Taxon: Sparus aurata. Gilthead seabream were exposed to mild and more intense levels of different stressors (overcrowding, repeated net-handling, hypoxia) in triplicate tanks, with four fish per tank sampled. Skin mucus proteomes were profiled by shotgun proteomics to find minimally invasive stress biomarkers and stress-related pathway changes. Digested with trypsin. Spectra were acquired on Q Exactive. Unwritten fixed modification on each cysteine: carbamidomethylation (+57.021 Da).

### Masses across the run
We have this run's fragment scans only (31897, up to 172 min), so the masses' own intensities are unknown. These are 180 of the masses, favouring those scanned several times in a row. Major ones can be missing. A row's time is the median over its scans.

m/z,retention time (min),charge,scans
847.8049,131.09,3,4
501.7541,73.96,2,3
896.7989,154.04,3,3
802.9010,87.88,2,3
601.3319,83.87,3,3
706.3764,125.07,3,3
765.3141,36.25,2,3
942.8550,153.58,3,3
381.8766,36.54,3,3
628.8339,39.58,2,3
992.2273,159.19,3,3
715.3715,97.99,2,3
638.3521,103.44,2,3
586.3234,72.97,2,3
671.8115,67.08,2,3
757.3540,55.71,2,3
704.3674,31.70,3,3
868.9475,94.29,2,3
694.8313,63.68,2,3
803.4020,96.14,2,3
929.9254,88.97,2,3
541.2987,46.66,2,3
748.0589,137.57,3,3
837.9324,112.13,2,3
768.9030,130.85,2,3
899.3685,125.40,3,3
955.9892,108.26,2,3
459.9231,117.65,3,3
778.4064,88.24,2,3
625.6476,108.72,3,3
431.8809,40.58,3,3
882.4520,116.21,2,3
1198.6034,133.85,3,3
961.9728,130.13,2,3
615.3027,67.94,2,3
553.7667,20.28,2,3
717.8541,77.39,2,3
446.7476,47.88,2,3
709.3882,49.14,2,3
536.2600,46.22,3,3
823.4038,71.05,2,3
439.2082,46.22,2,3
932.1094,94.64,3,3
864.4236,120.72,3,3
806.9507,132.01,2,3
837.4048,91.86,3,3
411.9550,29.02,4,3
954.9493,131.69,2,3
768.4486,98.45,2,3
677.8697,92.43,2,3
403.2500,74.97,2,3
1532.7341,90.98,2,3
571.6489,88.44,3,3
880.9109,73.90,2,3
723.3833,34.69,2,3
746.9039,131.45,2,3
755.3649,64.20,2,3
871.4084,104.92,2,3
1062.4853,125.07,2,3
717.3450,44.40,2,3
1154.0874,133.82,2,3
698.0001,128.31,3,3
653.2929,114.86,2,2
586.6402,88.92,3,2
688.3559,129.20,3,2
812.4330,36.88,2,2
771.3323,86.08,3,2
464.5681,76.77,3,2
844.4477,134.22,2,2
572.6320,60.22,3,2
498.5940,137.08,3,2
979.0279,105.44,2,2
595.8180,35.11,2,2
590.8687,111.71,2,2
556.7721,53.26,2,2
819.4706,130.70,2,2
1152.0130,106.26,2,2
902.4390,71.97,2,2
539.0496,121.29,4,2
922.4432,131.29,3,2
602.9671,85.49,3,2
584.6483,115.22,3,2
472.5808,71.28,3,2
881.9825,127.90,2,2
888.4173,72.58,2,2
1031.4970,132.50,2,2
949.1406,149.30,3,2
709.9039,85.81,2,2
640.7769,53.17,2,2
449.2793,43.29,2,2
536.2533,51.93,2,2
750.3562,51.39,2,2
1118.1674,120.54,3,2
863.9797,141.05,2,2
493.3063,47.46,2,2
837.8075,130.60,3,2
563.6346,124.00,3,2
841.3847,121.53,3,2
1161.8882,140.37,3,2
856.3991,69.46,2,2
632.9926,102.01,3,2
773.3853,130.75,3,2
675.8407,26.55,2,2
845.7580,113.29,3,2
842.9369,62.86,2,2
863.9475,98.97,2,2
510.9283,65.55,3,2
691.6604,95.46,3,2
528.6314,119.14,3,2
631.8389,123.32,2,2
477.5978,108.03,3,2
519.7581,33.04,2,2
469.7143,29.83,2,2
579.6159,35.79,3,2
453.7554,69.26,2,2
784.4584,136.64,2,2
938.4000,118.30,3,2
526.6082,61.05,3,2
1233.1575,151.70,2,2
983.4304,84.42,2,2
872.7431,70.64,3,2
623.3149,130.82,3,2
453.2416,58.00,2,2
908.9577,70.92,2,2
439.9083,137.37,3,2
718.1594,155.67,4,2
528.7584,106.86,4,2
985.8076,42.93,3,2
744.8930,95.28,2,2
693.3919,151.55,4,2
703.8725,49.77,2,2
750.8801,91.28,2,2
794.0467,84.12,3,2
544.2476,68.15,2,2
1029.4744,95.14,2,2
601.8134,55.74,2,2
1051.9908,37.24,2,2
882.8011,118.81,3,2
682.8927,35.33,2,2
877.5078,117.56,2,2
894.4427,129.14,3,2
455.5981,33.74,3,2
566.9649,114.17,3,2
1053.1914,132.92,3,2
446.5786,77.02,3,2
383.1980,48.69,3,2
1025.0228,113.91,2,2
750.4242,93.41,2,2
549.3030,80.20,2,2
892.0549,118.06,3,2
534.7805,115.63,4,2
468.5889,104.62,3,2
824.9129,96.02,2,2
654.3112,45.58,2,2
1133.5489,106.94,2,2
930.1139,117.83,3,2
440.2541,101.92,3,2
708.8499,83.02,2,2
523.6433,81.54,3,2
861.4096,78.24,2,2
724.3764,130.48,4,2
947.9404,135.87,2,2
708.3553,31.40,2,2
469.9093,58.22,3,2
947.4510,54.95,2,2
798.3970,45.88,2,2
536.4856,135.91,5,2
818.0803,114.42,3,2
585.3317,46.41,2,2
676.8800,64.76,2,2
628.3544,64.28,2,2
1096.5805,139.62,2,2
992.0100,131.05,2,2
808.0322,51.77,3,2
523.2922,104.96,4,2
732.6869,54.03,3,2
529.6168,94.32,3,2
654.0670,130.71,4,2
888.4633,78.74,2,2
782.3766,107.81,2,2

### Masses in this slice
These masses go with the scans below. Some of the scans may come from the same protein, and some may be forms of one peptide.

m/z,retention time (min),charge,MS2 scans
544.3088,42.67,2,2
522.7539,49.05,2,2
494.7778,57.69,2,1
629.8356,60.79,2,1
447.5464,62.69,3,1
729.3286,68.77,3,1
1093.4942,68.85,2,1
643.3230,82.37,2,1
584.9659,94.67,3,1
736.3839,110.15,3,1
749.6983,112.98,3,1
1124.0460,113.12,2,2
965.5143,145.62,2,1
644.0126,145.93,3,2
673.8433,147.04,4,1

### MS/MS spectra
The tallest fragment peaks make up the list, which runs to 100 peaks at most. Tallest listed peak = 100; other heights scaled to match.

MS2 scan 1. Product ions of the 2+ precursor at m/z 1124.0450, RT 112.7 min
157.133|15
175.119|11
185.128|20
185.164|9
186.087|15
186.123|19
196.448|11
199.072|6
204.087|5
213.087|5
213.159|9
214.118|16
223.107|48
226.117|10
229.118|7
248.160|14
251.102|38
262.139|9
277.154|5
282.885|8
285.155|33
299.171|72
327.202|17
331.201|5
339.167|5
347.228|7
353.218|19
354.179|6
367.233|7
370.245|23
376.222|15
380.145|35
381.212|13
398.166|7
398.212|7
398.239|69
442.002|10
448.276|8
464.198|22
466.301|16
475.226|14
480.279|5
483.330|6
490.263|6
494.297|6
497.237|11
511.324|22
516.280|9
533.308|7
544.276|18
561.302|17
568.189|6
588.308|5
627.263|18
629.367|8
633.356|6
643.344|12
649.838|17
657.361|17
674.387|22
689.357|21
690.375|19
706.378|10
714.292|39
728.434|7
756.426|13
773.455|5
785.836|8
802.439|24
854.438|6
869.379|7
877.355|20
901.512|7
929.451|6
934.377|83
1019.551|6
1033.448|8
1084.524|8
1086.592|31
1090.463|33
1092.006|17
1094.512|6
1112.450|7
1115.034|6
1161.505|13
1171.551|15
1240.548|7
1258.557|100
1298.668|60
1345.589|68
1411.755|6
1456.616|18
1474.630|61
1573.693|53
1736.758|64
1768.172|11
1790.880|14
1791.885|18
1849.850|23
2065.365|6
Ranked matches:
  IANVLYVESPAGVGYSYSDDK - 99%
Protein: Carboxypeptidase (si:ch211-122f10.4, A0A671UEE7)
Fragment annotation: a2 = 157.133 | b2 = 185.128 | int VL-CO = 185.164 | int AN = 186.087 | int NV-CO = 186.123 | int VL = 213.159 | int NV = 214.118 | int YS-CO = 223.107 | int PAG = 226.117 | int VE = 229.118 | int YS = 251.102 | y2 = 262.139 | int LY = 277.154 | int ANV = 285.155 | b3 = 299.171 | int NVL = 327.202 | a4 = 370.245 | int VLY = 376.222 | b4-NH3 = 381.212 | b4 = 398.239 | y4 = 464.198 | a5 = 483.330 | int NVLY = 490.263 | b5-NH3 = 494.297 | b5 = 511.324 | y5 = 627.263 | b6-NH3 = 657.361 | b6 = 674.387 | y6 = 714.292 | b7-NH3 = 756.426 | b7 = 773.455 | y7 = 877.355 | y8 = 934.377 | y9 = 1033.448 | y10 = 1090.463 | precursor-H2O 2+ = 1115.034 | y11 = 1161.505 | y12-H2O = 1240.548 | y12 = 1258.557 | y13 = 1345.589 | y14-H2O = 1456.616 | y14 = 1474.630 | y15 = 1573.693 | y16 = 1736.758 | y17 = 1849.850

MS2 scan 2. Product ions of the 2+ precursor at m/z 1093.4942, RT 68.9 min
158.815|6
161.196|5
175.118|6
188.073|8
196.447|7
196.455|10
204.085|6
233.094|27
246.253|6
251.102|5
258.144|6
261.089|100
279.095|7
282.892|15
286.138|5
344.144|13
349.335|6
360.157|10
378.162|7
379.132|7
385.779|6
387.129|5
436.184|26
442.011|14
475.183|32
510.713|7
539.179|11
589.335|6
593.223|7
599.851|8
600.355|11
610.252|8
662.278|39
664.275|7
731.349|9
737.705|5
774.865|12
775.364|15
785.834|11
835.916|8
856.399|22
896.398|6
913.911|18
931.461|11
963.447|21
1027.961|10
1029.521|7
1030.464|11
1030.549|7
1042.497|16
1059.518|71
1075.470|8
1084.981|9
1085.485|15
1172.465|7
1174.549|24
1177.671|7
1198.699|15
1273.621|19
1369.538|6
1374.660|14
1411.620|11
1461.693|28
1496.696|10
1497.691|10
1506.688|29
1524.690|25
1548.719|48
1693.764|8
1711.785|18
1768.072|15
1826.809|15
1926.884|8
Ranked matches:
  MEVDYSSTVDQRLPECEK - 99%
Protein: 26S proteasome non-ATPase regulatory subunit 12 (PSMD12, A0A2R2YUM9)
Fragment annotation: a2 = 233.094 | int YS = 251.102 | y2-H2O = 258.144 | b2 = 261.089 | int DY = 279.095 | int EVD = 344.144 | b3 = 360.157 | int VDY = 378.162 | int PEC = 387.129 | y3 = 436.184 | b4 = 475.183 | y5 = 662.278 | y12 2+ = 731.349 | y13 2+ = 774.865 | y6 = 775.364 | y14 2+ = 856.399 | y15 2+ = 913.911 | y7 = 931.461 | y16 2+ = 963.447 | y17 2+ = 1027.961 | y8-NH3 = 1042.497 | y8 = 1059.518 | precursor-NH3 2+ = 1084.981 | precursor-NH3 2+ isotope = 1085.485 | y9 = 1174.549 | y10 = 1273.621 | y11 = 1374.660 | b12 = 1411.620 | y12 = 1461.693 | a13 = 1496.696 | a13 isotope = 1497.691 | b13-H2O = 1506.688 | b13 = 1524.690 | y13 = 1548.719 | y14-H2O = 1693.764 | y14 = 1711.785 | y15 = 1826.809

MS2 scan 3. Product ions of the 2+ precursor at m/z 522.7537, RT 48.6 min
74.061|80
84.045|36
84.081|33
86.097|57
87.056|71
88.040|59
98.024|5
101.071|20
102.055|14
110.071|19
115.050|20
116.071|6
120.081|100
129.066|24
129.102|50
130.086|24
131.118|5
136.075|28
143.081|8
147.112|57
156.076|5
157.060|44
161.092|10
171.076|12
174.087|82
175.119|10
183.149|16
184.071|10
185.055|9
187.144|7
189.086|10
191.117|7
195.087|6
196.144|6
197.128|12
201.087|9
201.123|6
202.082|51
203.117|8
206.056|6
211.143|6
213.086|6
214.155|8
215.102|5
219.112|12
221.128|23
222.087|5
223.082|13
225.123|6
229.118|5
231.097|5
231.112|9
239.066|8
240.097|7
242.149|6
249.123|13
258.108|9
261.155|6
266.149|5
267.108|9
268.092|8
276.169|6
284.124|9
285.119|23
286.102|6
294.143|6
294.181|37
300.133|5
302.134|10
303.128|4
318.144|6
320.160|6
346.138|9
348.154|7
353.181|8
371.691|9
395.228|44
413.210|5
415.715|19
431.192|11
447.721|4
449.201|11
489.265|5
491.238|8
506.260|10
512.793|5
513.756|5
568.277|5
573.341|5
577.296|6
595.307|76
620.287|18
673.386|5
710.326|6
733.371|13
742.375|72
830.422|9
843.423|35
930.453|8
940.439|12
Ranked matches:
  NSTFAETFK - 99%
Protein: Transketolase (TKTL2, A0A671UQV0)
Fragment annotation: imm T = 74.061 | imm E-H2O = 84.045 | imm K-NH3 = 84.081 | a1 = 87.056 | imm E = 102.055 | imm F = 120.081 | y1-H2O = 129.102 | y1-NH3 = 130.086 | y1 = 147.112 | int ST-CO = 161.092 | int ST-H2O = 171.076 | a2 = 174.087 | b2-H2O = 184.071 | b2-NH3 = 185.055 | int ST = 189.086 | int FA-CO = 191.117 | int AE = 201.087 | b2 = 202.082 | int ET-H2O = 213.086 | int FA = 219.112 | int TF-CO = 221.128 | int ET = 231.097 | int TF-H2O = 231.112 | int TF = 249.123 | y2-H2O = 276.169 | int AET-H2O = 284.124 | b3-H2O = 285.119 | b3-NH3 = 286.102 | y2 = 294.181 | int AET = 302.134 | b3 = 303.128 | int TFA = 320.160 | int FAE = 348.154 | y6 2+ = 371.691 | y3 = 395.228 | y7-H2O 2+ = 413.210 | int TFAE = 449.201 | y4-H2O = 506.260 | y5-H2O = 577.296 | y5 = 595.307 | y6 = 742.375 | y7 = 843.423 | y8 = 930.453

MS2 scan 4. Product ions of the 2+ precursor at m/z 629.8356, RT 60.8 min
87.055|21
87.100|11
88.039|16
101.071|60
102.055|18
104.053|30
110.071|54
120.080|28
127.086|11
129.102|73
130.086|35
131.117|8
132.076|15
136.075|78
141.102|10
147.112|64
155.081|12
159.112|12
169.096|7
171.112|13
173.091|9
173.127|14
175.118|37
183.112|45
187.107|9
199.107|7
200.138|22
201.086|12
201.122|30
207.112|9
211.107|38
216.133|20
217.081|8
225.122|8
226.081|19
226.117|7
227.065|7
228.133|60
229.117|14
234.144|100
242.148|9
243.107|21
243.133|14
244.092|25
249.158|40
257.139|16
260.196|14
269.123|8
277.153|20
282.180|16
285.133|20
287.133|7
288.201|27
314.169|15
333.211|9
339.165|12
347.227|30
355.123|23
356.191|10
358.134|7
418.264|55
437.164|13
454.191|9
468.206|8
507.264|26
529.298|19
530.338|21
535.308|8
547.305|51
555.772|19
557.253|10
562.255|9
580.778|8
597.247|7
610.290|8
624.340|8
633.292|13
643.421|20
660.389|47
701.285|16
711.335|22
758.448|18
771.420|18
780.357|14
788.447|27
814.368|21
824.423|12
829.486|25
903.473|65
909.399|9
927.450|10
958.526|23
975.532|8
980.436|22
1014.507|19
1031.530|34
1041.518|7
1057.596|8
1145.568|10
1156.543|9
Ranked matches:
  LNQDQLEALSK - 99%
Protein: Cell cycle associated protein 1b (CAPRIN1, A0A671X9Y5)
Fragment annotation: imm N = 87.055 | imm D = 88.039 | imm Q = 101.071 | imm E = 102.055 | y1-H2O = 129.102 | y1-NH3 = 130.086 | y1 = 147.112 | a2 = 200.138 | b2-NH3 = 211.107 | y2-H2O = 216.133 | b2 = 228.133 | y2 = 234.144 | int LEA = 314.169 | b3-NH3 = 339.165 | y3 = 347.227 | b3 = 356.191 | int NQD = 358.134 | y4 = 418.264 | b4-NH3 = 454.191 | y9-H2O 2+ = 507.264 | y5-H2O = 529.298 | y5 = 547.305 | y6 = 660.389 | y7-NH3 = 771.420 | y7 = 788.447 | y8 = 903.473 | y9-NH3 = 1014.507 | y9 = 1031.530 | y10 = 1145.568
Likely interfering peptide: YLAEFATGNDR [z=2] - y1 = 175.118 | b2 = 277.153 | y5 = 562.255 | y6 = 633.292 | y7 = 780.357 | y8 = 909.399 | y9 = 980.436

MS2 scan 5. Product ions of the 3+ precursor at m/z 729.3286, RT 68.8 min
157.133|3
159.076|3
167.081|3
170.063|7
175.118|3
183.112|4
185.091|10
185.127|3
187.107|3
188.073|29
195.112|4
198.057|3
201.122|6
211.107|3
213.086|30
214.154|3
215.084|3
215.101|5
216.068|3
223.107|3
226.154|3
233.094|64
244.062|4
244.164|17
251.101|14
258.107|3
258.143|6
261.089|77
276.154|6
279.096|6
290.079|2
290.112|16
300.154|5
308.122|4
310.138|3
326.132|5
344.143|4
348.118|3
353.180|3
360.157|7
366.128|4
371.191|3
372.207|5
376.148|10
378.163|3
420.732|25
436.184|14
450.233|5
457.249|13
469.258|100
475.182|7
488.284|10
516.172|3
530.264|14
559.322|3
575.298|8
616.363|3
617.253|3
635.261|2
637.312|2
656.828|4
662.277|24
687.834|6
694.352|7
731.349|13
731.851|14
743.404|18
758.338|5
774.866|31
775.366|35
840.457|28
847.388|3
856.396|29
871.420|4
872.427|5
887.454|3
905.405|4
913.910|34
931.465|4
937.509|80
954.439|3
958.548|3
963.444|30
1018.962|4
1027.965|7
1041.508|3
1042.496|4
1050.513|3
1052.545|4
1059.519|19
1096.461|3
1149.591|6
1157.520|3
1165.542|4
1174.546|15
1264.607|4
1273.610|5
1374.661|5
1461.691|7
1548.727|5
Same neutral mass as scan 2, in a different charge state and at about the same time. The peaks in common include scan 2's y12, y12 2+, y13, y13 2+, y14 2+, y15 2+, y16 2+ and y17 2+.
Ranked matches:
  MEVDYSSTVDQRLPECEK - 99%
Protein: 26S proteasome non-ATPase regulatory subunit 12 (PSMD12, A0A2R2YUM9)
Fragment annotation: int TV-H2O = 183.112 | int VD-CO = 187.107 | int TV = 201.122 | int VD = 215.101 | int YS-CO = 223.107 | a2 = 233.094 | int YS = 251.101 | y2-H2O = 258.143 | b2 = 261.089 | y2 = 276.154 | int DY = 279.096 | int EC = 290.079 | int EVD-H2O = 326.132 | int EVD = 344.143 | int DYS-H2O = 348.118 | b3 = 360.157 | int DYS = 366.128 | int VDY = 378.163 | y3 = 436.184 | b4 = 475.182 | int PECE = 516.172 | y8 2+ = 530.264 | y10 2+ = 637.312 | y5 = 662.277 | y11 2+ = 687.834 | y12 2+ = 731.349 | y12 2+ isotope = 731.851 | y6-NH3 = 758.338 | y13 2+ = 774.866 | y6 = 775.366 | y14-H2O 2+ = 847.388 | y14 2+ = 856.396 | y15-NH3 2+ = 905.405 | y15 2+ = 913.910 | y7 = 931.465 | y16-H2O 2+ = 954.439 | y16 2+ = 963.444 | y17-H2O 2+ = 1018.962 | y17 2+ = 1027.965 | y8-H2O = 1041.508 | y8-NH3 = 1042.496 | y8 = 1059.519 | y9-NH3 = 1157.520 | y9 = 1174.546 | y10 = 1273.610 | y11 = 1374.661 | y12 = 1461.691 | y13 = 1548.727

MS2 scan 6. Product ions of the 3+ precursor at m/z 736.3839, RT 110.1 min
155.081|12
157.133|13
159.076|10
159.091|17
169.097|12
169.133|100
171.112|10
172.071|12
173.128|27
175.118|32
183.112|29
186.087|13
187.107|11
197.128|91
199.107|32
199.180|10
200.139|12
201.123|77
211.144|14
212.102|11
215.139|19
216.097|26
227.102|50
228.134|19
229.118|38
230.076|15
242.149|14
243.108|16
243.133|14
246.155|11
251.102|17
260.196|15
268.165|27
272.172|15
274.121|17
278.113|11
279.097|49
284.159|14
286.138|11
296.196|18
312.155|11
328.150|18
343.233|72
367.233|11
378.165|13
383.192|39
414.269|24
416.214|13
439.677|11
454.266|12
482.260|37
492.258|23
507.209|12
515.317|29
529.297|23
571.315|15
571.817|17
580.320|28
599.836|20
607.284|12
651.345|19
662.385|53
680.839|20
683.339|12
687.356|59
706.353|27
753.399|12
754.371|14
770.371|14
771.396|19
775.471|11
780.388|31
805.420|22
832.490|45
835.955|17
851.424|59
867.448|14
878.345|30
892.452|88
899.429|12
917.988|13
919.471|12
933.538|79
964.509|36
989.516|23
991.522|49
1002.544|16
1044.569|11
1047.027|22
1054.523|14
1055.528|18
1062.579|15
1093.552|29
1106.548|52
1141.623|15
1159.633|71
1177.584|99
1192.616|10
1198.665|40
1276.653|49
Ranked matches:
  VTTNIGNAYNPETGIFTAPVK - 99%
Protein: C1q domain-containing protein (A0A671TWC6)
Fragment annotation: a2 = 173.128 | b2-H2O = 183.112 | b2 = 201.123 | int GNA = 243.108 | int APV = 268.165 | b3-H2O = 284.159 | int PET = 328.150 | y3 = 343.233 | y4 = 414.269 | b4 = 416.214 | y5 = 515.317 | b5 = 529.297 | y11-H2O 2+ = 571.315 | y11-H2O 2+ isotope = 571.817 | y11 2+ = 580.320 | y6 = 662.385 | b7-NH3 = 683.339 | b8-NH3 = 754.371 | b8 = 771.396 | y7 = 775.471 | y8 = 832.490 | y9 = 933.538 | y10-H2O = 1044.569 | y10 = 1062.579 | y11-H2O = 1141.623 | y11 = 1159.633

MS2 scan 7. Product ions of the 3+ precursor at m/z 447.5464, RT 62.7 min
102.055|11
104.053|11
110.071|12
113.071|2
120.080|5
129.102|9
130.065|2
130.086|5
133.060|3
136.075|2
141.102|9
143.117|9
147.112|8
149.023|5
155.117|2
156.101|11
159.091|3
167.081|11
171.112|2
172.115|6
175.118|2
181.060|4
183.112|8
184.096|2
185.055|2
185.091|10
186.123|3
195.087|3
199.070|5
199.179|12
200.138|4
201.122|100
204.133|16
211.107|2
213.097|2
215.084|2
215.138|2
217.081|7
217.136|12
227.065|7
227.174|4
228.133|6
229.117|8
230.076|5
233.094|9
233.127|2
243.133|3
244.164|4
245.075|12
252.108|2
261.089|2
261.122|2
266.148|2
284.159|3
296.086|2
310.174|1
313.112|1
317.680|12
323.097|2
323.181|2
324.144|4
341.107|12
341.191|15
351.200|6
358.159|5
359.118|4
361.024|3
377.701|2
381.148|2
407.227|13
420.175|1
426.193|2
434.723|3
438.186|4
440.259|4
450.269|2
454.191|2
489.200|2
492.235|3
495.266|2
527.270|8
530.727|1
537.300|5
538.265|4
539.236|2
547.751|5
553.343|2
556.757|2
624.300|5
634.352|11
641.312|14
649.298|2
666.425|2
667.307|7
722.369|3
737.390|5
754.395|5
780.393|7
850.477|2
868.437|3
Ranked matches:
  DIEDNLNWHGK - 99%
Protein: Transketolase (TKTL2, A0A671UQV0)
Fragment annotation: imm E = 102.055 | imm H = 110.071 | y1-H2O = 129.102 | y1-NH3 = 130.086 | y1 = 147.112 | imm W = 159.091 | y2-H2O = 186.123 | a2 = 201.122 | y2 = 204.133 | b2-H2O = 211.107 | b2 = 229.117 | y3-H2O = 323.181 | int EDN-H2O = 341.107 | y3 = 341.191 | b3 = 358.159 | int EDN = 359.118 | y6 2+ = 377.701 | y7 2+ = 434.723 | int NWH = 438.186 | y8 2+ = 492.235 | y4 = 527.270 | y9-H2O 2+ = 547.751 | y9 2+ = 556.757 | y5 = 641.312 | y6 = 754.395 | y7 = 868.437
Likely interfering peptide: EMPSVFGK [z=2] - b2 = 261.089 | y3 = 351.200 | y4 = 450.269 | y5 = 537.300 | y6 = 634.352

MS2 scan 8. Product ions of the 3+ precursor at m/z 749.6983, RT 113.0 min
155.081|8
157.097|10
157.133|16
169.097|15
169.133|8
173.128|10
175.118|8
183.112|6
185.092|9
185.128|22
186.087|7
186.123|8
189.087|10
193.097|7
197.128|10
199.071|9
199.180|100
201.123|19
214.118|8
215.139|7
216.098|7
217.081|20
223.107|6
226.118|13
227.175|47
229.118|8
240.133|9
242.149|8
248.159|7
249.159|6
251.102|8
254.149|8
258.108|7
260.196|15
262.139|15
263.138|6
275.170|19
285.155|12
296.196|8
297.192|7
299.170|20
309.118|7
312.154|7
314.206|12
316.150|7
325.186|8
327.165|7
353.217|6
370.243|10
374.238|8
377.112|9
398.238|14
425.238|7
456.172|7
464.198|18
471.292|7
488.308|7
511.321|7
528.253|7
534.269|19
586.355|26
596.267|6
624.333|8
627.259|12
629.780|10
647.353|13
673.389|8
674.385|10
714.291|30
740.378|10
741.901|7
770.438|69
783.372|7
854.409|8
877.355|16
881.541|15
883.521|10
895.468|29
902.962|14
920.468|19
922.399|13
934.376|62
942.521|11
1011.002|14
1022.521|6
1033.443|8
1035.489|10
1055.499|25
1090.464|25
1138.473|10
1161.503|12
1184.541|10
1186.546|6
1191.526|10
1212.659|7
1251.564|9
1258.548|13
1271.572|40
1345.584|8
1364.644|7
The same neutral mass as scan 1, at another charge and at about the same time. Shared peaks include that scan's y6, y7, y8, y9, y10, y11, y12 and y13.
Ranked matches:
  IANVLYVESPAGVGYSYSDDK - 99%
Protein: Carboxypeptidase (si:ch211-122f10.4, A0A671UEE7)
Fragment annotation: a2 = 157.133 | b2 = 185.128 | y3 2+ = 189.087 | int GVG = 214.118 | int PAG = 226.118 | y2 = 262.139 | int ANV = 285.155 | b3 = 299.170 | int VES = 316.150 | int PAGV = 325.186 | a4 = 370.243 | b4 = 398.238 | y4 = 464.198 | b5 = 511.321 | y5 = 627.259 | y12 2+ = 629.780 | b6 = 674.385 | y6 = 714.291 | y7 = 877.355 | y8 = 934.376 | y9 = 1033.443 | y10 = 1090.464 | y11 = 1161.503 | y12 = 1258.548 | y13 = 1345.584
Likely interfering peptide: LLSECFTLCVGAK [z=2] - b2 = 227.175 | y3 = 275.170 | b3 = 314.206 | y4 = 374.238 | y5 = 534.269 | y6 = 647.353 | y8 = 895.468 | y9 = 1055.499 | y10 = 1184.541 | y11 = 1271.572

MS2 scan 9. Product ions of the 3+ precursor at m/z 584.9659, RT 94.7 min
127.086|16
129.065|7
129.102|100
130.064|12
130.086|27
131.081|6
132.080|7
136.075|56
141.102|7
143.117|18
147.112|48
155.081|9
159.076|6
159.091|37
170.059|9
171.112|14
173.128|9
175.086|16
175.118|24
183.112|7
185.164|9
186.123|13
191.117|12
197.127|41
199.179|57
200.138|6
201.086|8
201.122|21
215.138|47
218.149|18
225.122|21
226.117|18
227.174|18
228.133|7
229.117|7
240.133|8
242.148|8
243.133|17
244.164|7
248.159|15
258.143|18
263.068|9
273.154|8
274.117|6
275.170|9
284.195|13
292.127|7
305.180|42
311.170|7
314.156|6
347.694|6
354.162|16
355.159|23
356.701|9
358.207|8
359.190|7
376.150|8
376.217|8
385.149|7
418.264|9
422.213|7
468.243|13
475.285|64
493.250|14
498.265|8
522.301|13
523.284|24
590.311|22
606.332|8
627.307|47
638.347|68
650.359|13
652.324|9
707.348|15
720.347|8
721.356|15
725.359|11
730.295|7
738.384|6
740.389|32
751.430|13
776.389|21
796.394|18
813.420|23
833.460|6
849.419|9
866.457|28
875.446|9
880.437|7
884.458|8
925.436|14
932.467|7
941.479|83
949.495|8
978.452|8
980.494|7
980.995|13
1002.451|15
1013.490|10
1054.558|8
Ranked matches:
  SGKPQELM(ox)DLYGISAK - 99%
Protein: Transketolase (TKTL2, A0A671UQV0)
Fragment annotation: y1-H2O = 129.102 | y1-NH3 = 130.086 | imm Y = 136.075 | y1 = 147.112 | y2-H2O = 200.138 | y2-NH3 = 201.122 | y2 = 218.149 | int GIS-H2O = 240.133 | int GIS = 258.143 | b3 = 273.154 | y3 = 305.180 | b6 2+ = 314.156 | int PQE = 355.159 | int LM(ox)D = 376.150 | y7 2+ = 376.217 | y4 = 418.264 | int PQEL = 468.243 | y5 = 475.285 | b5 = 498.265 | b6 = 627.307 | y6 = 638.347 | b7 = 740.389 | y7 = 751.430 | y14-NH3 2+ = 796.394 | y8 = 866.457 | y9-CH4SO = 949.495 | b9 = 1002.451 | y9 = 1013.490

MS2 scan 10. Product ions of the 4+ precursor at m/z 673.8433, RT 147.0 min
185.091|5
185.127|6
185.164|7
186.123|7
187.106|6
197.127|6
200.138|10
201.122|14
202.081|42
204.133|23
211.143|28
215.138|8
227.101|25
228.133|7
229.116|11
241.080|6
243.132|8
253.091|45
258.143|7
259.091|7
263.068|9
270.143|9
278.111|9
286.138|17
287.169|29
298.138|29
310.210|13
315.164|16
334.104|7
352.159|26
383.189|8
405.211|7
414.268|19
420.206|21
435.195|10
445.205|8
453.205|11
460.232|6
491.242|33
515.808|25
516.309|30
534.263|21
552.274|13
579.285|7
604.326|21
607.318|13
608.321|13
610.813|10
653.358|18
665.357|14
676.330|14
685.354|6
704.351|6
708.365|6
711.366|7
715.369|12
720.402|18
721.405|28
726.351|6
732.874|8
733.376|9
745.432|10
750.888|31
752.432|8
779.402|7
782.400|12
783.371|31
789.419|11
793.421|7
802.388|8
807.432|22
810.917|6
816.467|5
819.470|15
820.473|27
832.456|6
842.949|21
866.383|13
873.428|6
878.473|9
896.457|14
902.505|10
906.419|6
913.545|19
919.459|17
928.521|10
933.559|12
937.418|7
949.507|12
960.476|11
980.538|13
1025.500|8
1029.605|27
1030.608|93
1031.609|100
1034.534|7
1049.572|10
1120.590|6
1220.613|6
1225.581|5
Ranked matches:
  DHVTVIGAGVTLHEALAAADM(ox)LASEGK - 99%
Protein: Transketolase (TKTL2, A0A671UQV0)
Fragment annotation: y2-H2O = 186.123 | y2-NH3 = 187.106 | y2 = 204.133 | int AGV = 228.133 | b2 = 253.091 | int GVT = 258.143 | y3-H2O = 315.164 | int ADM(ox) = 334.104 | b3 = 352.159 | y4 = 420.206 | b4-H2O = 435.195 | b4 = 453.205 | y5 = 491.242 | b5-H2O = 534.263 | b5 = 552.274 | y6 = 604.326 | b6 = 665.357 | b14 2+ = 715.369 | b15 2+ = 750.888 | b8 = 793.421 | y8-CH4SO = 802.388 | b16 2+ = 807.432 | b17 2+ = 842.949 | y8 = 866.383 | y9-CH4SO = 873.428 | b18 2+ = 878.473 | y9 = 937.418 | b10 = 949.507

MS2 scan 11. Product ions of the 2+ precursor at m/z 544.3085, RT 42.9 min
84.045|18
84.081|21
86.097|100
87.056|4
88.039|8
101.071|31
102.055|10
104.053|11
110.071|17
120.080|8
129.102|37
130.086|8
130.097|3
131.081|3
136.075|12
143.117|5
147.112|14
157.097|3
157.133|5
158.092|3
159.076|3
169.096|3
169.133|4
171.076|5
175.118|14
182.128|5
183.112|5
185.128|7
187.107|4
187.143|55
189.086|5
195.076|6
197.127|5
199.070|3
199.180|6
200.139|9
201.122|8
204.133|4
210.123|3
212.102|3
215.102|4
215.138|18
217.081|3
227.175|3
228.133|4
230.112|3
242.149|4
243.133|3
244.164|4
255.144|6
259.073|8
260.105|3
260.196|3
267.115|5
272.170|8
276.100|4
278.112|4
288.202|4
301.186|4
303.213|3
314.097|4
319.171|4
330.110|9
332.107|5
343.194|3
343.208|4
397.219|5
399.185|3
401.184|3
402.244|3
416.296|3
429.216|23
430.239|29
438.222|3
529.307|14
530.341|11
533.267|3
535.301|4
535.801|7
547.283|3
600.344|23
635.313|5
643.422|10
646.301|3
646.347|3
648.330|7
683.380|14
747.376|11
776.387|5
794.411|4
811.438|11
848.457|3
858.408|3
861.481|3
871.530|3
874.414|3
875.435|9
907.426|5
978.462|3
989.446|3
Ranked matches:
  ESDLLNLRK - 99%
Protein: Transketolase (TKTL2, A0A671UQV0)
Fragment annotation: imm E-H2O = 84.045 | imm K-NH3 = 84.081 | imm L/I = 86.097 | imm N = 87.056 | imm D = 88.039 | a1 = 102.055 | y1-H2O = 129.102 | y1-NH3 = 130.086 | y1 = 147.112 | a2 = 189.086 | b2-H2O = 199.070 | b2 = 217.081 | y2 = 303.213 | b3-H2O = 314.097 | b3 = 332.107 | y3 = 416.296 | y4 = 530.341 | precursor-H2O 2+ = 535.301 | y5 = 643.422 | y7 = 871.530

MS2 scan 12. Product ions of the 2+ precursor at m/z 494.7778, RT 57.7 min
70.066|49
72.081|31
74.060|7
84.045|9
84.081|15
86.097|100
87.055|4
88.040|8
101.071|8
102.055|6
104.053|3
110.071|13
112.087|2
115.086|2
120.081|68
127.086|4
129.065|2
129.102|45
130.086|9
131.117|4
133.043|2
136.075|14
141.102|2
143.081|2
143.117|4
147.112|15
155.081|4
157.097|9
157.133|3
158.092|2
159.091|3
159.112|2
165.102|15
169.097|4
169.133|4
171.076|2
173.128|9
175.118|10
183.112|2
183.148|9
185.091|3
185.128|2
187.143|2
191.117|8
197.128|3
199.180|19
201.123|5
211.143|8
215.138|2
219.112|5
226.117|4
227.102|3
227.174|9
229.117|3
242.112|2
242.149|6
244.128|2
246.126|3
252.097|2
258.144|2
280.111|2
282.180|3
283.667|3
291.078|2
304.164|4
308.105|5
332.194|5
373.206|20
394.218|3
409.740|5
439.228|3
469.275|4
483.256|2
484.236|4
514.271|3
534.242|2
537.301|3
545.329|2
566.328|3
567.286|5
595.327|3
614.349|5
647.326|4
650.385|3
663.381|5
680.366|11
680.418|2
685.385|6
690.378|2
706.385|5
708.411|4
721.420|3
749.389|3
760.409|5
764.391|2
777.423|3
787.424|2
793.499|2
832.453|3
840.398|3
Ranked matches:
  GVFAIQPEK - 98%
Protein: NADH-cytochrome b5 reductase (CYB5R3, A0A671XFI9)
Fragment annotation: imm P = 70.066 | imm V = 72.081 | imm E-H2O = 84.045 | imm K-NH3 = 84.081 | imm L/I = 86.097 | imm Q = 101.071 | imm E = 102.055 | imm F = 120.081 | a2 = 129.102 | y1-NH3 = 130.086 | y1 = 147.112 | b2 = 157.097 | int AI-CO = 157.133 | int AI = 185.128 | int FA-CO = 191.117 | int FA = 219.112 | int QP = 226.117 | int PE = 227.102 | int IQ = 242.149 | y2-H2O = 258.144 | b3 = 304.164 | int FAI = 332.194 | y3 = 373.206 | y4-H2O = 483.256 | y4-NH3 = 484.236 | y5 = 614.349 | y6 = 685.385 | y7 = 832.453
Likely interfering peptide: FCLQYTR [z=2] - y1 = 175.118 | b2 = 308.105 | y3 = 439.228 | y4 = 567.286 | y5 = 680.366 | y6 = 840.398

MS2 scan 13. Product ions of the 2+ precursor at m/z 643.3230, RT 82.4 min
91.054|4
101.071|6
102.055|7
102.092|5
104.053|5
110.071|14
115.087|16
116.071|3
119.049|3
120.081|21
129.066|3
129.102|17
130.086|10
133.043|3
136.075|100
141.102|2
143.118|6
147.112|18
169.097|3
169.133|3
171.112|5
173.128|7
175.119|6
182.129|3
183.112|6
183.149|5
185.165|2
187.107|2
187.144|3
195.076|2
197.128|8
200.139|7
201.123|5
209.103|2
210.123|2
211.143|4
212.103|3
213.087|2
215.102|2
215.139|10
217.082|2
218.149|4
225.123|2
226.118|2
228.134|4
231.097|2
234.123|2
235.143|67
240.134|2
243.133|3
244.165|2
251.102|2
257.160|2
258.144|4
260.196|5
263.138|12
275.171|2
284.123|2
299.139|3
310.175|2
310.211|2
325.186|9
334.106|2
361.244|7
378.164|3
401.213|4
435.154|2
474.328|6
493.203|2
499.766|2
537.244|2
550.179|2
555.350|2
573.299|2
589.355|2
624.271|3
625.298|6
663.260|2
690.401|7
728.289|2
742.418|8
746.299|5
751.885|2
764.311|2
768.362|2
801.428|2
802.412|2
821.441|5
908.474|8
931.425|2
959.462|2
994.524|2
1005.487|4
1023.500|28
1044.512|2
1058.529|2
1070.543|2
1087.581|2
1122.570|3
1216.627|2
Ranked matches:
  YVDSMTDLTIK - 99%
Protein: 26S proteasome non-ATPase regulatory subunit 12 (PSMD12, A0A2R2YUM9)
Fragment annotation: imm M = 104.053 | y1-H2O = 129.102 | y1-NH3 = 130.086 | imm Y = 136.075 | y1 = 147.112 | int VD-CO = 187.107 | int LT-CO = 187.144 | int LT-H2O = 197.128 | int VD = 215.102 | int LT = 215.139 | int TD = 217.082 | a2 = 235.143 | y2 = 260.196 | b2 = 263.138 | int DSM = 334.106 | y3 = 361.244 | b3 = 378.164 | int DSMT = 435.154 | y4 = 474.328 | y5 = 589.355 | y6 = 690.401 | y7 = 821.441 | y8 = 908.474 | y9-H2O = 1005.487 | y9 = 1023.500 | y10 = 1122.570

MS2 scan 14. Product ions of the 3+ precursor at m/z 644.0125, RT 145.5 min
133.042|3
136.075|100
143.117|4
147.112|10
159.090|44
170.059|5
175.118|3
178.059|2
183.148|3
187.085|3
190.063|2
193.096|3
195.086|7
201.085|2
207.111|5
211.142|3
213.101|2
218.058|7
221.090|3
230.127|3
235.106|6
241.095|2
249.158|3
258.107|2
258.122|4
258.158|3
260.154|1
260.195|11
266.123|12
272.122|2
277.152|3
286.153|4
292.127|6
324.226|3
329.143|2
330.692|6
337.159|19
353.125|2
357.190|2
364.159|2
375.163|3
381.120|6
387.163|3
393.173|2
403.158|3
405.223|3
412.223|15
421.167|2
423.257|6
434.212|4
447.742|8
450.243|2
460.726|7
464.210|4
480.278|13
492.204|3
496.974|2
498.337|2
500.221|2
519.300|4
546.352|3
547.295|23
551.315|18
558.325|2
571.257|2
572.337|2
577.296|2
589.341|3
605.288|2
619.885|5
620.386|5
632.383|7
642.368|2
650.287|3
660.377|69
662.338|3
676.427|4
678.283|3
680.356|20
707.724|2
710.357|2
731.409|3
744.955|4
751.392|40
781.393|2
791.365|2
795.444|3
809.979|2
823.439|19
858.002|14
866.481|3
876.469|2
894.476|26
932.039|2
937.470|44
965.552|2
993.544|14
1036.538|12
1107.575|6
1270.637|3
Ranked matches:
  GHAAPILYAVWAEAGYLK - 99%
Protein: Transketolase (TKTL2, A0A671UQV0)
Fragment annotation: imm Y = 136.075 | y1 = 147.112 | imm W = 159.090 | int PI-CO = 183.148 | int GY-CO = 193.096 | b2 = 195.086 | int AE = 201.085 | int YA-CO = 207.111 | int PI = 211.142 | int GY = 221.090 | int WA-CO = 230.127 | int YA = 235.106 | int LY-CO = 249.158 | int EAG = 258.107 | int WA = 258.122 | int VW-CO = 258.158 | y2 = 260.195 | b3 = 266.123 | int AEA = 272.122 | int LY = 277.152 | int VW = 286.153 | int AGY = 292.127 | int PIL = 324.226 | int AEAG = 329.143 | b7 2+ = 330.692 | b4 = 337.159 | int AVW = 357.190 | int WAE = 387.163 | b8 2+ = 412.223 | int EAGY = 421.167 | y3 = 423.257 | b5 = 434.212 | b9 2+ = 447.742 | y8-NH3 2+ = 460.726 | y4 = 480.278 | a6 = 519.300 | b6 = 547.295 | y5 = 551.315 | int PILYA = 558.325 | a7 = 632.383 | b7-H2O = 642.368 | b7 = 660.377 | y6 = 680.356 | y7 = 751.392 | a8 = 795.444 | b8 = 823.439 | a9 = 866.481 | b9-H2O = 876.469 | b9 = 894.476 | y8 = 937.470 | a10 = 965.552 | b10 = 993.544 | y9 = 1036.538 | y10 = 1107.575 | y11 = 1270.637

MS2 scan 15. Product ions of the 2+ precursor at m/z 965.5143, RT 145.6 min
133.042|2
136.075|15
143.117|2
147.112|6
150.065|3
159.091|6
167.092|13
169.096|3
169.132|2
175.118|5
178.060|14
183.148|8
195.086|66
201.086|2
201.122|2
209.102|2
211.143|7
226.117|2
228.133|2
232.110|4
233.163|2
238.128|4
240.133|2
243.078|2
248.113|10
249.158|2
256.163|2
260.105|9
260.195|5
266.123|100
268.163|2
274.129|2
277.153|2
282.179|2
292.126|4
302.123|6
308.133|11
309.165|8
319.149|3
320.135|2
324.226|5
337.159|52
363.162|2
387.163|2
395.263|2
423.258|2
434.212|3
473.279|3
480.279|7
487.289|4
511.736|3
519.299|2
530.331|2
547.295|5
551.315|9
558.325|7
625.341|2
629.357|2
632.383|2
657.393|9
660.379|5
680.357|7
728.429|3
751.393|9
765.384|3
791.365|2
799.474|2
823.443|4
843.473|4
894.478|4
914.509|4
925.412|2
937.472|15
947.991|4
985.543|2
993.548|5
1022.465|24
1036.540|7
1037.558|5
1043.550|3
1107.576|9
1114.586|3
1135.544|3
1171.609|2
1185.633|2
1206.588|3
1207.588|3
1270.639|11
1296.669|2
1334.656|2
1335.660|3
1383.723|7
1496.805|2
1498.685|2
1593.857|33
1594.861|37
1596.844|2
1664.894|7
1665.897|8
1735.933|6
The same neutral mass as scan 14, at another charge and at about the same time. Recurring here: that scan's y4, y5, y6, y7, y8, y9, y10 and y11.
Ranked matches:
  GHAAPILYAVWAEAGYLK - 99%
Protein: Transketolase (TKTL2, A0A671UQV0)
Fragment annotation: imm Y = 136.075 | y1 = 147.112 | imm W = 159.091 | a2 = 167.092 | int AP = 169.096 | int PI-CO = 183.148 | b2 = 195.086 | int AE = 201.086 | int HA = 209.102 | int PI = 211.143 | a3 = 238.128 | int AAP = 240.133 | b3-H2O = 248.113 | int LY-CO = 249.158 | y2 = 260.195 | b3 = 266.123 | int LY = 277.153 | int API = 282.179 | int AGY = 292.126 | a4 = 309.165 | b4-H2O = 319.149 | int PIL = 324.226 | b4 = 337.159 | int WAE = 387.163 | int APIL = 395.263 | y3 = 423.258 | b5 = 434.212 | y4 = 480.279 | int PILY = 487.289 | a6 = 519.299 | b6 = 547.295 | y5 = 551.315 | int PILYA = 558.325 | a7 = 632.383 | int PILYAV = 657.393 | b7 = 660.379 | y6 = 680.357 | y7 = 751.393 | b8 = 823.443 | b9 = 894.478 | y8 = 937.472 | b10 = 993.548 | y9 = 1036.540 | y10 = 1107.576 | y11 = 1270.639 | y12 = 1383.723 | y13 = 1496.805 | y14 = 1593.857 | y14 isotope = 1594.861 | y15 = 1664.894 | y15 isotope = 1665.897 | y16 = 1735.933
Likely interfering peptide: VCVGGPSYIHLLVYQALPCYEGQLR [z=3] - y1 = 175.118 | b2 = 260.105 | y4 = 473.279 | y6 = 765.384 | y7 = 925.412 | y8 = 1022.465 | y9 = 1135.544 | y10 = 1206.588 | b12 = 1296.669

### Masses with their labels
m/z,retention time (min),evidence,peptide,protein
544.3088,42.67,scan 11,ESDLLNLRK,TKTL2
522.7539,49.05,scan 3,NSTFAETFK,TKTL2
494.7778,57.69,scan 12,GVFAIQPEK,CYB5R3
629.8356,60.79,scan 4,LNQDQLEALSK,CAPRIN1
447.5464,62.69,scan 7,DIEDNLNWHGK,TKTL2
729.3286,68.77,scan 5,MEVDYSSTVDQRLPECEK,PSMD12
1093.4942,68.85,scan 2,MEVDYSSTVDQRLPECEK,PSMD12
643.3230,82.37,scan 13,YVDSMTDLTIK,PSMD12
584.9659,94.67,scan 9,SGKPQELM(ox)DLYGISAK,TKTL2
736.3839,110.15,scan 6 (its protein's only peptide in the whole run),VTTNIGNAYNPETGIFTAPVK,C1q domain-containing protein (A0A671TWC6) (rests on one peptide)
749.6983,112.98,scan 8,IANVLYVESPAGVGYSYSDDK,si:ch211-122f10.4
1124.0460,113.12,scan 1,IANVLYVESPAGVGYSYSDDK,si:ch211-122f10.4
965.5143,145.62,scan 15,GHAAPILYAVWAEAGYLK,TKTL2
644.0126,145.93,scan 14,GHAAPILYAVWAEAGYLK,TKTL2
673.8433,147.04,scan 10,DHVTVIGAGVTLHEALAAADM(ox)LASEGK,TKTL2

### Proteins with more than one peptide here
- Scans 2, 5 and 13: 2 peptides of 26S proteasome non-ATPase regulatory subunit 12 (PSMD12, A0A2R2YUM9). These scans cover residues 16-33 and 111-121 of its 456 residues.
- Scans 3, 7, 9, 10, 11, 14 and 15: 6 peptides of Transketolase (TKTL2, A0A671UQV0). These scans cover residues 76-102, 253-263, 348-356, 505-531 and 599-614 of its 626 residues.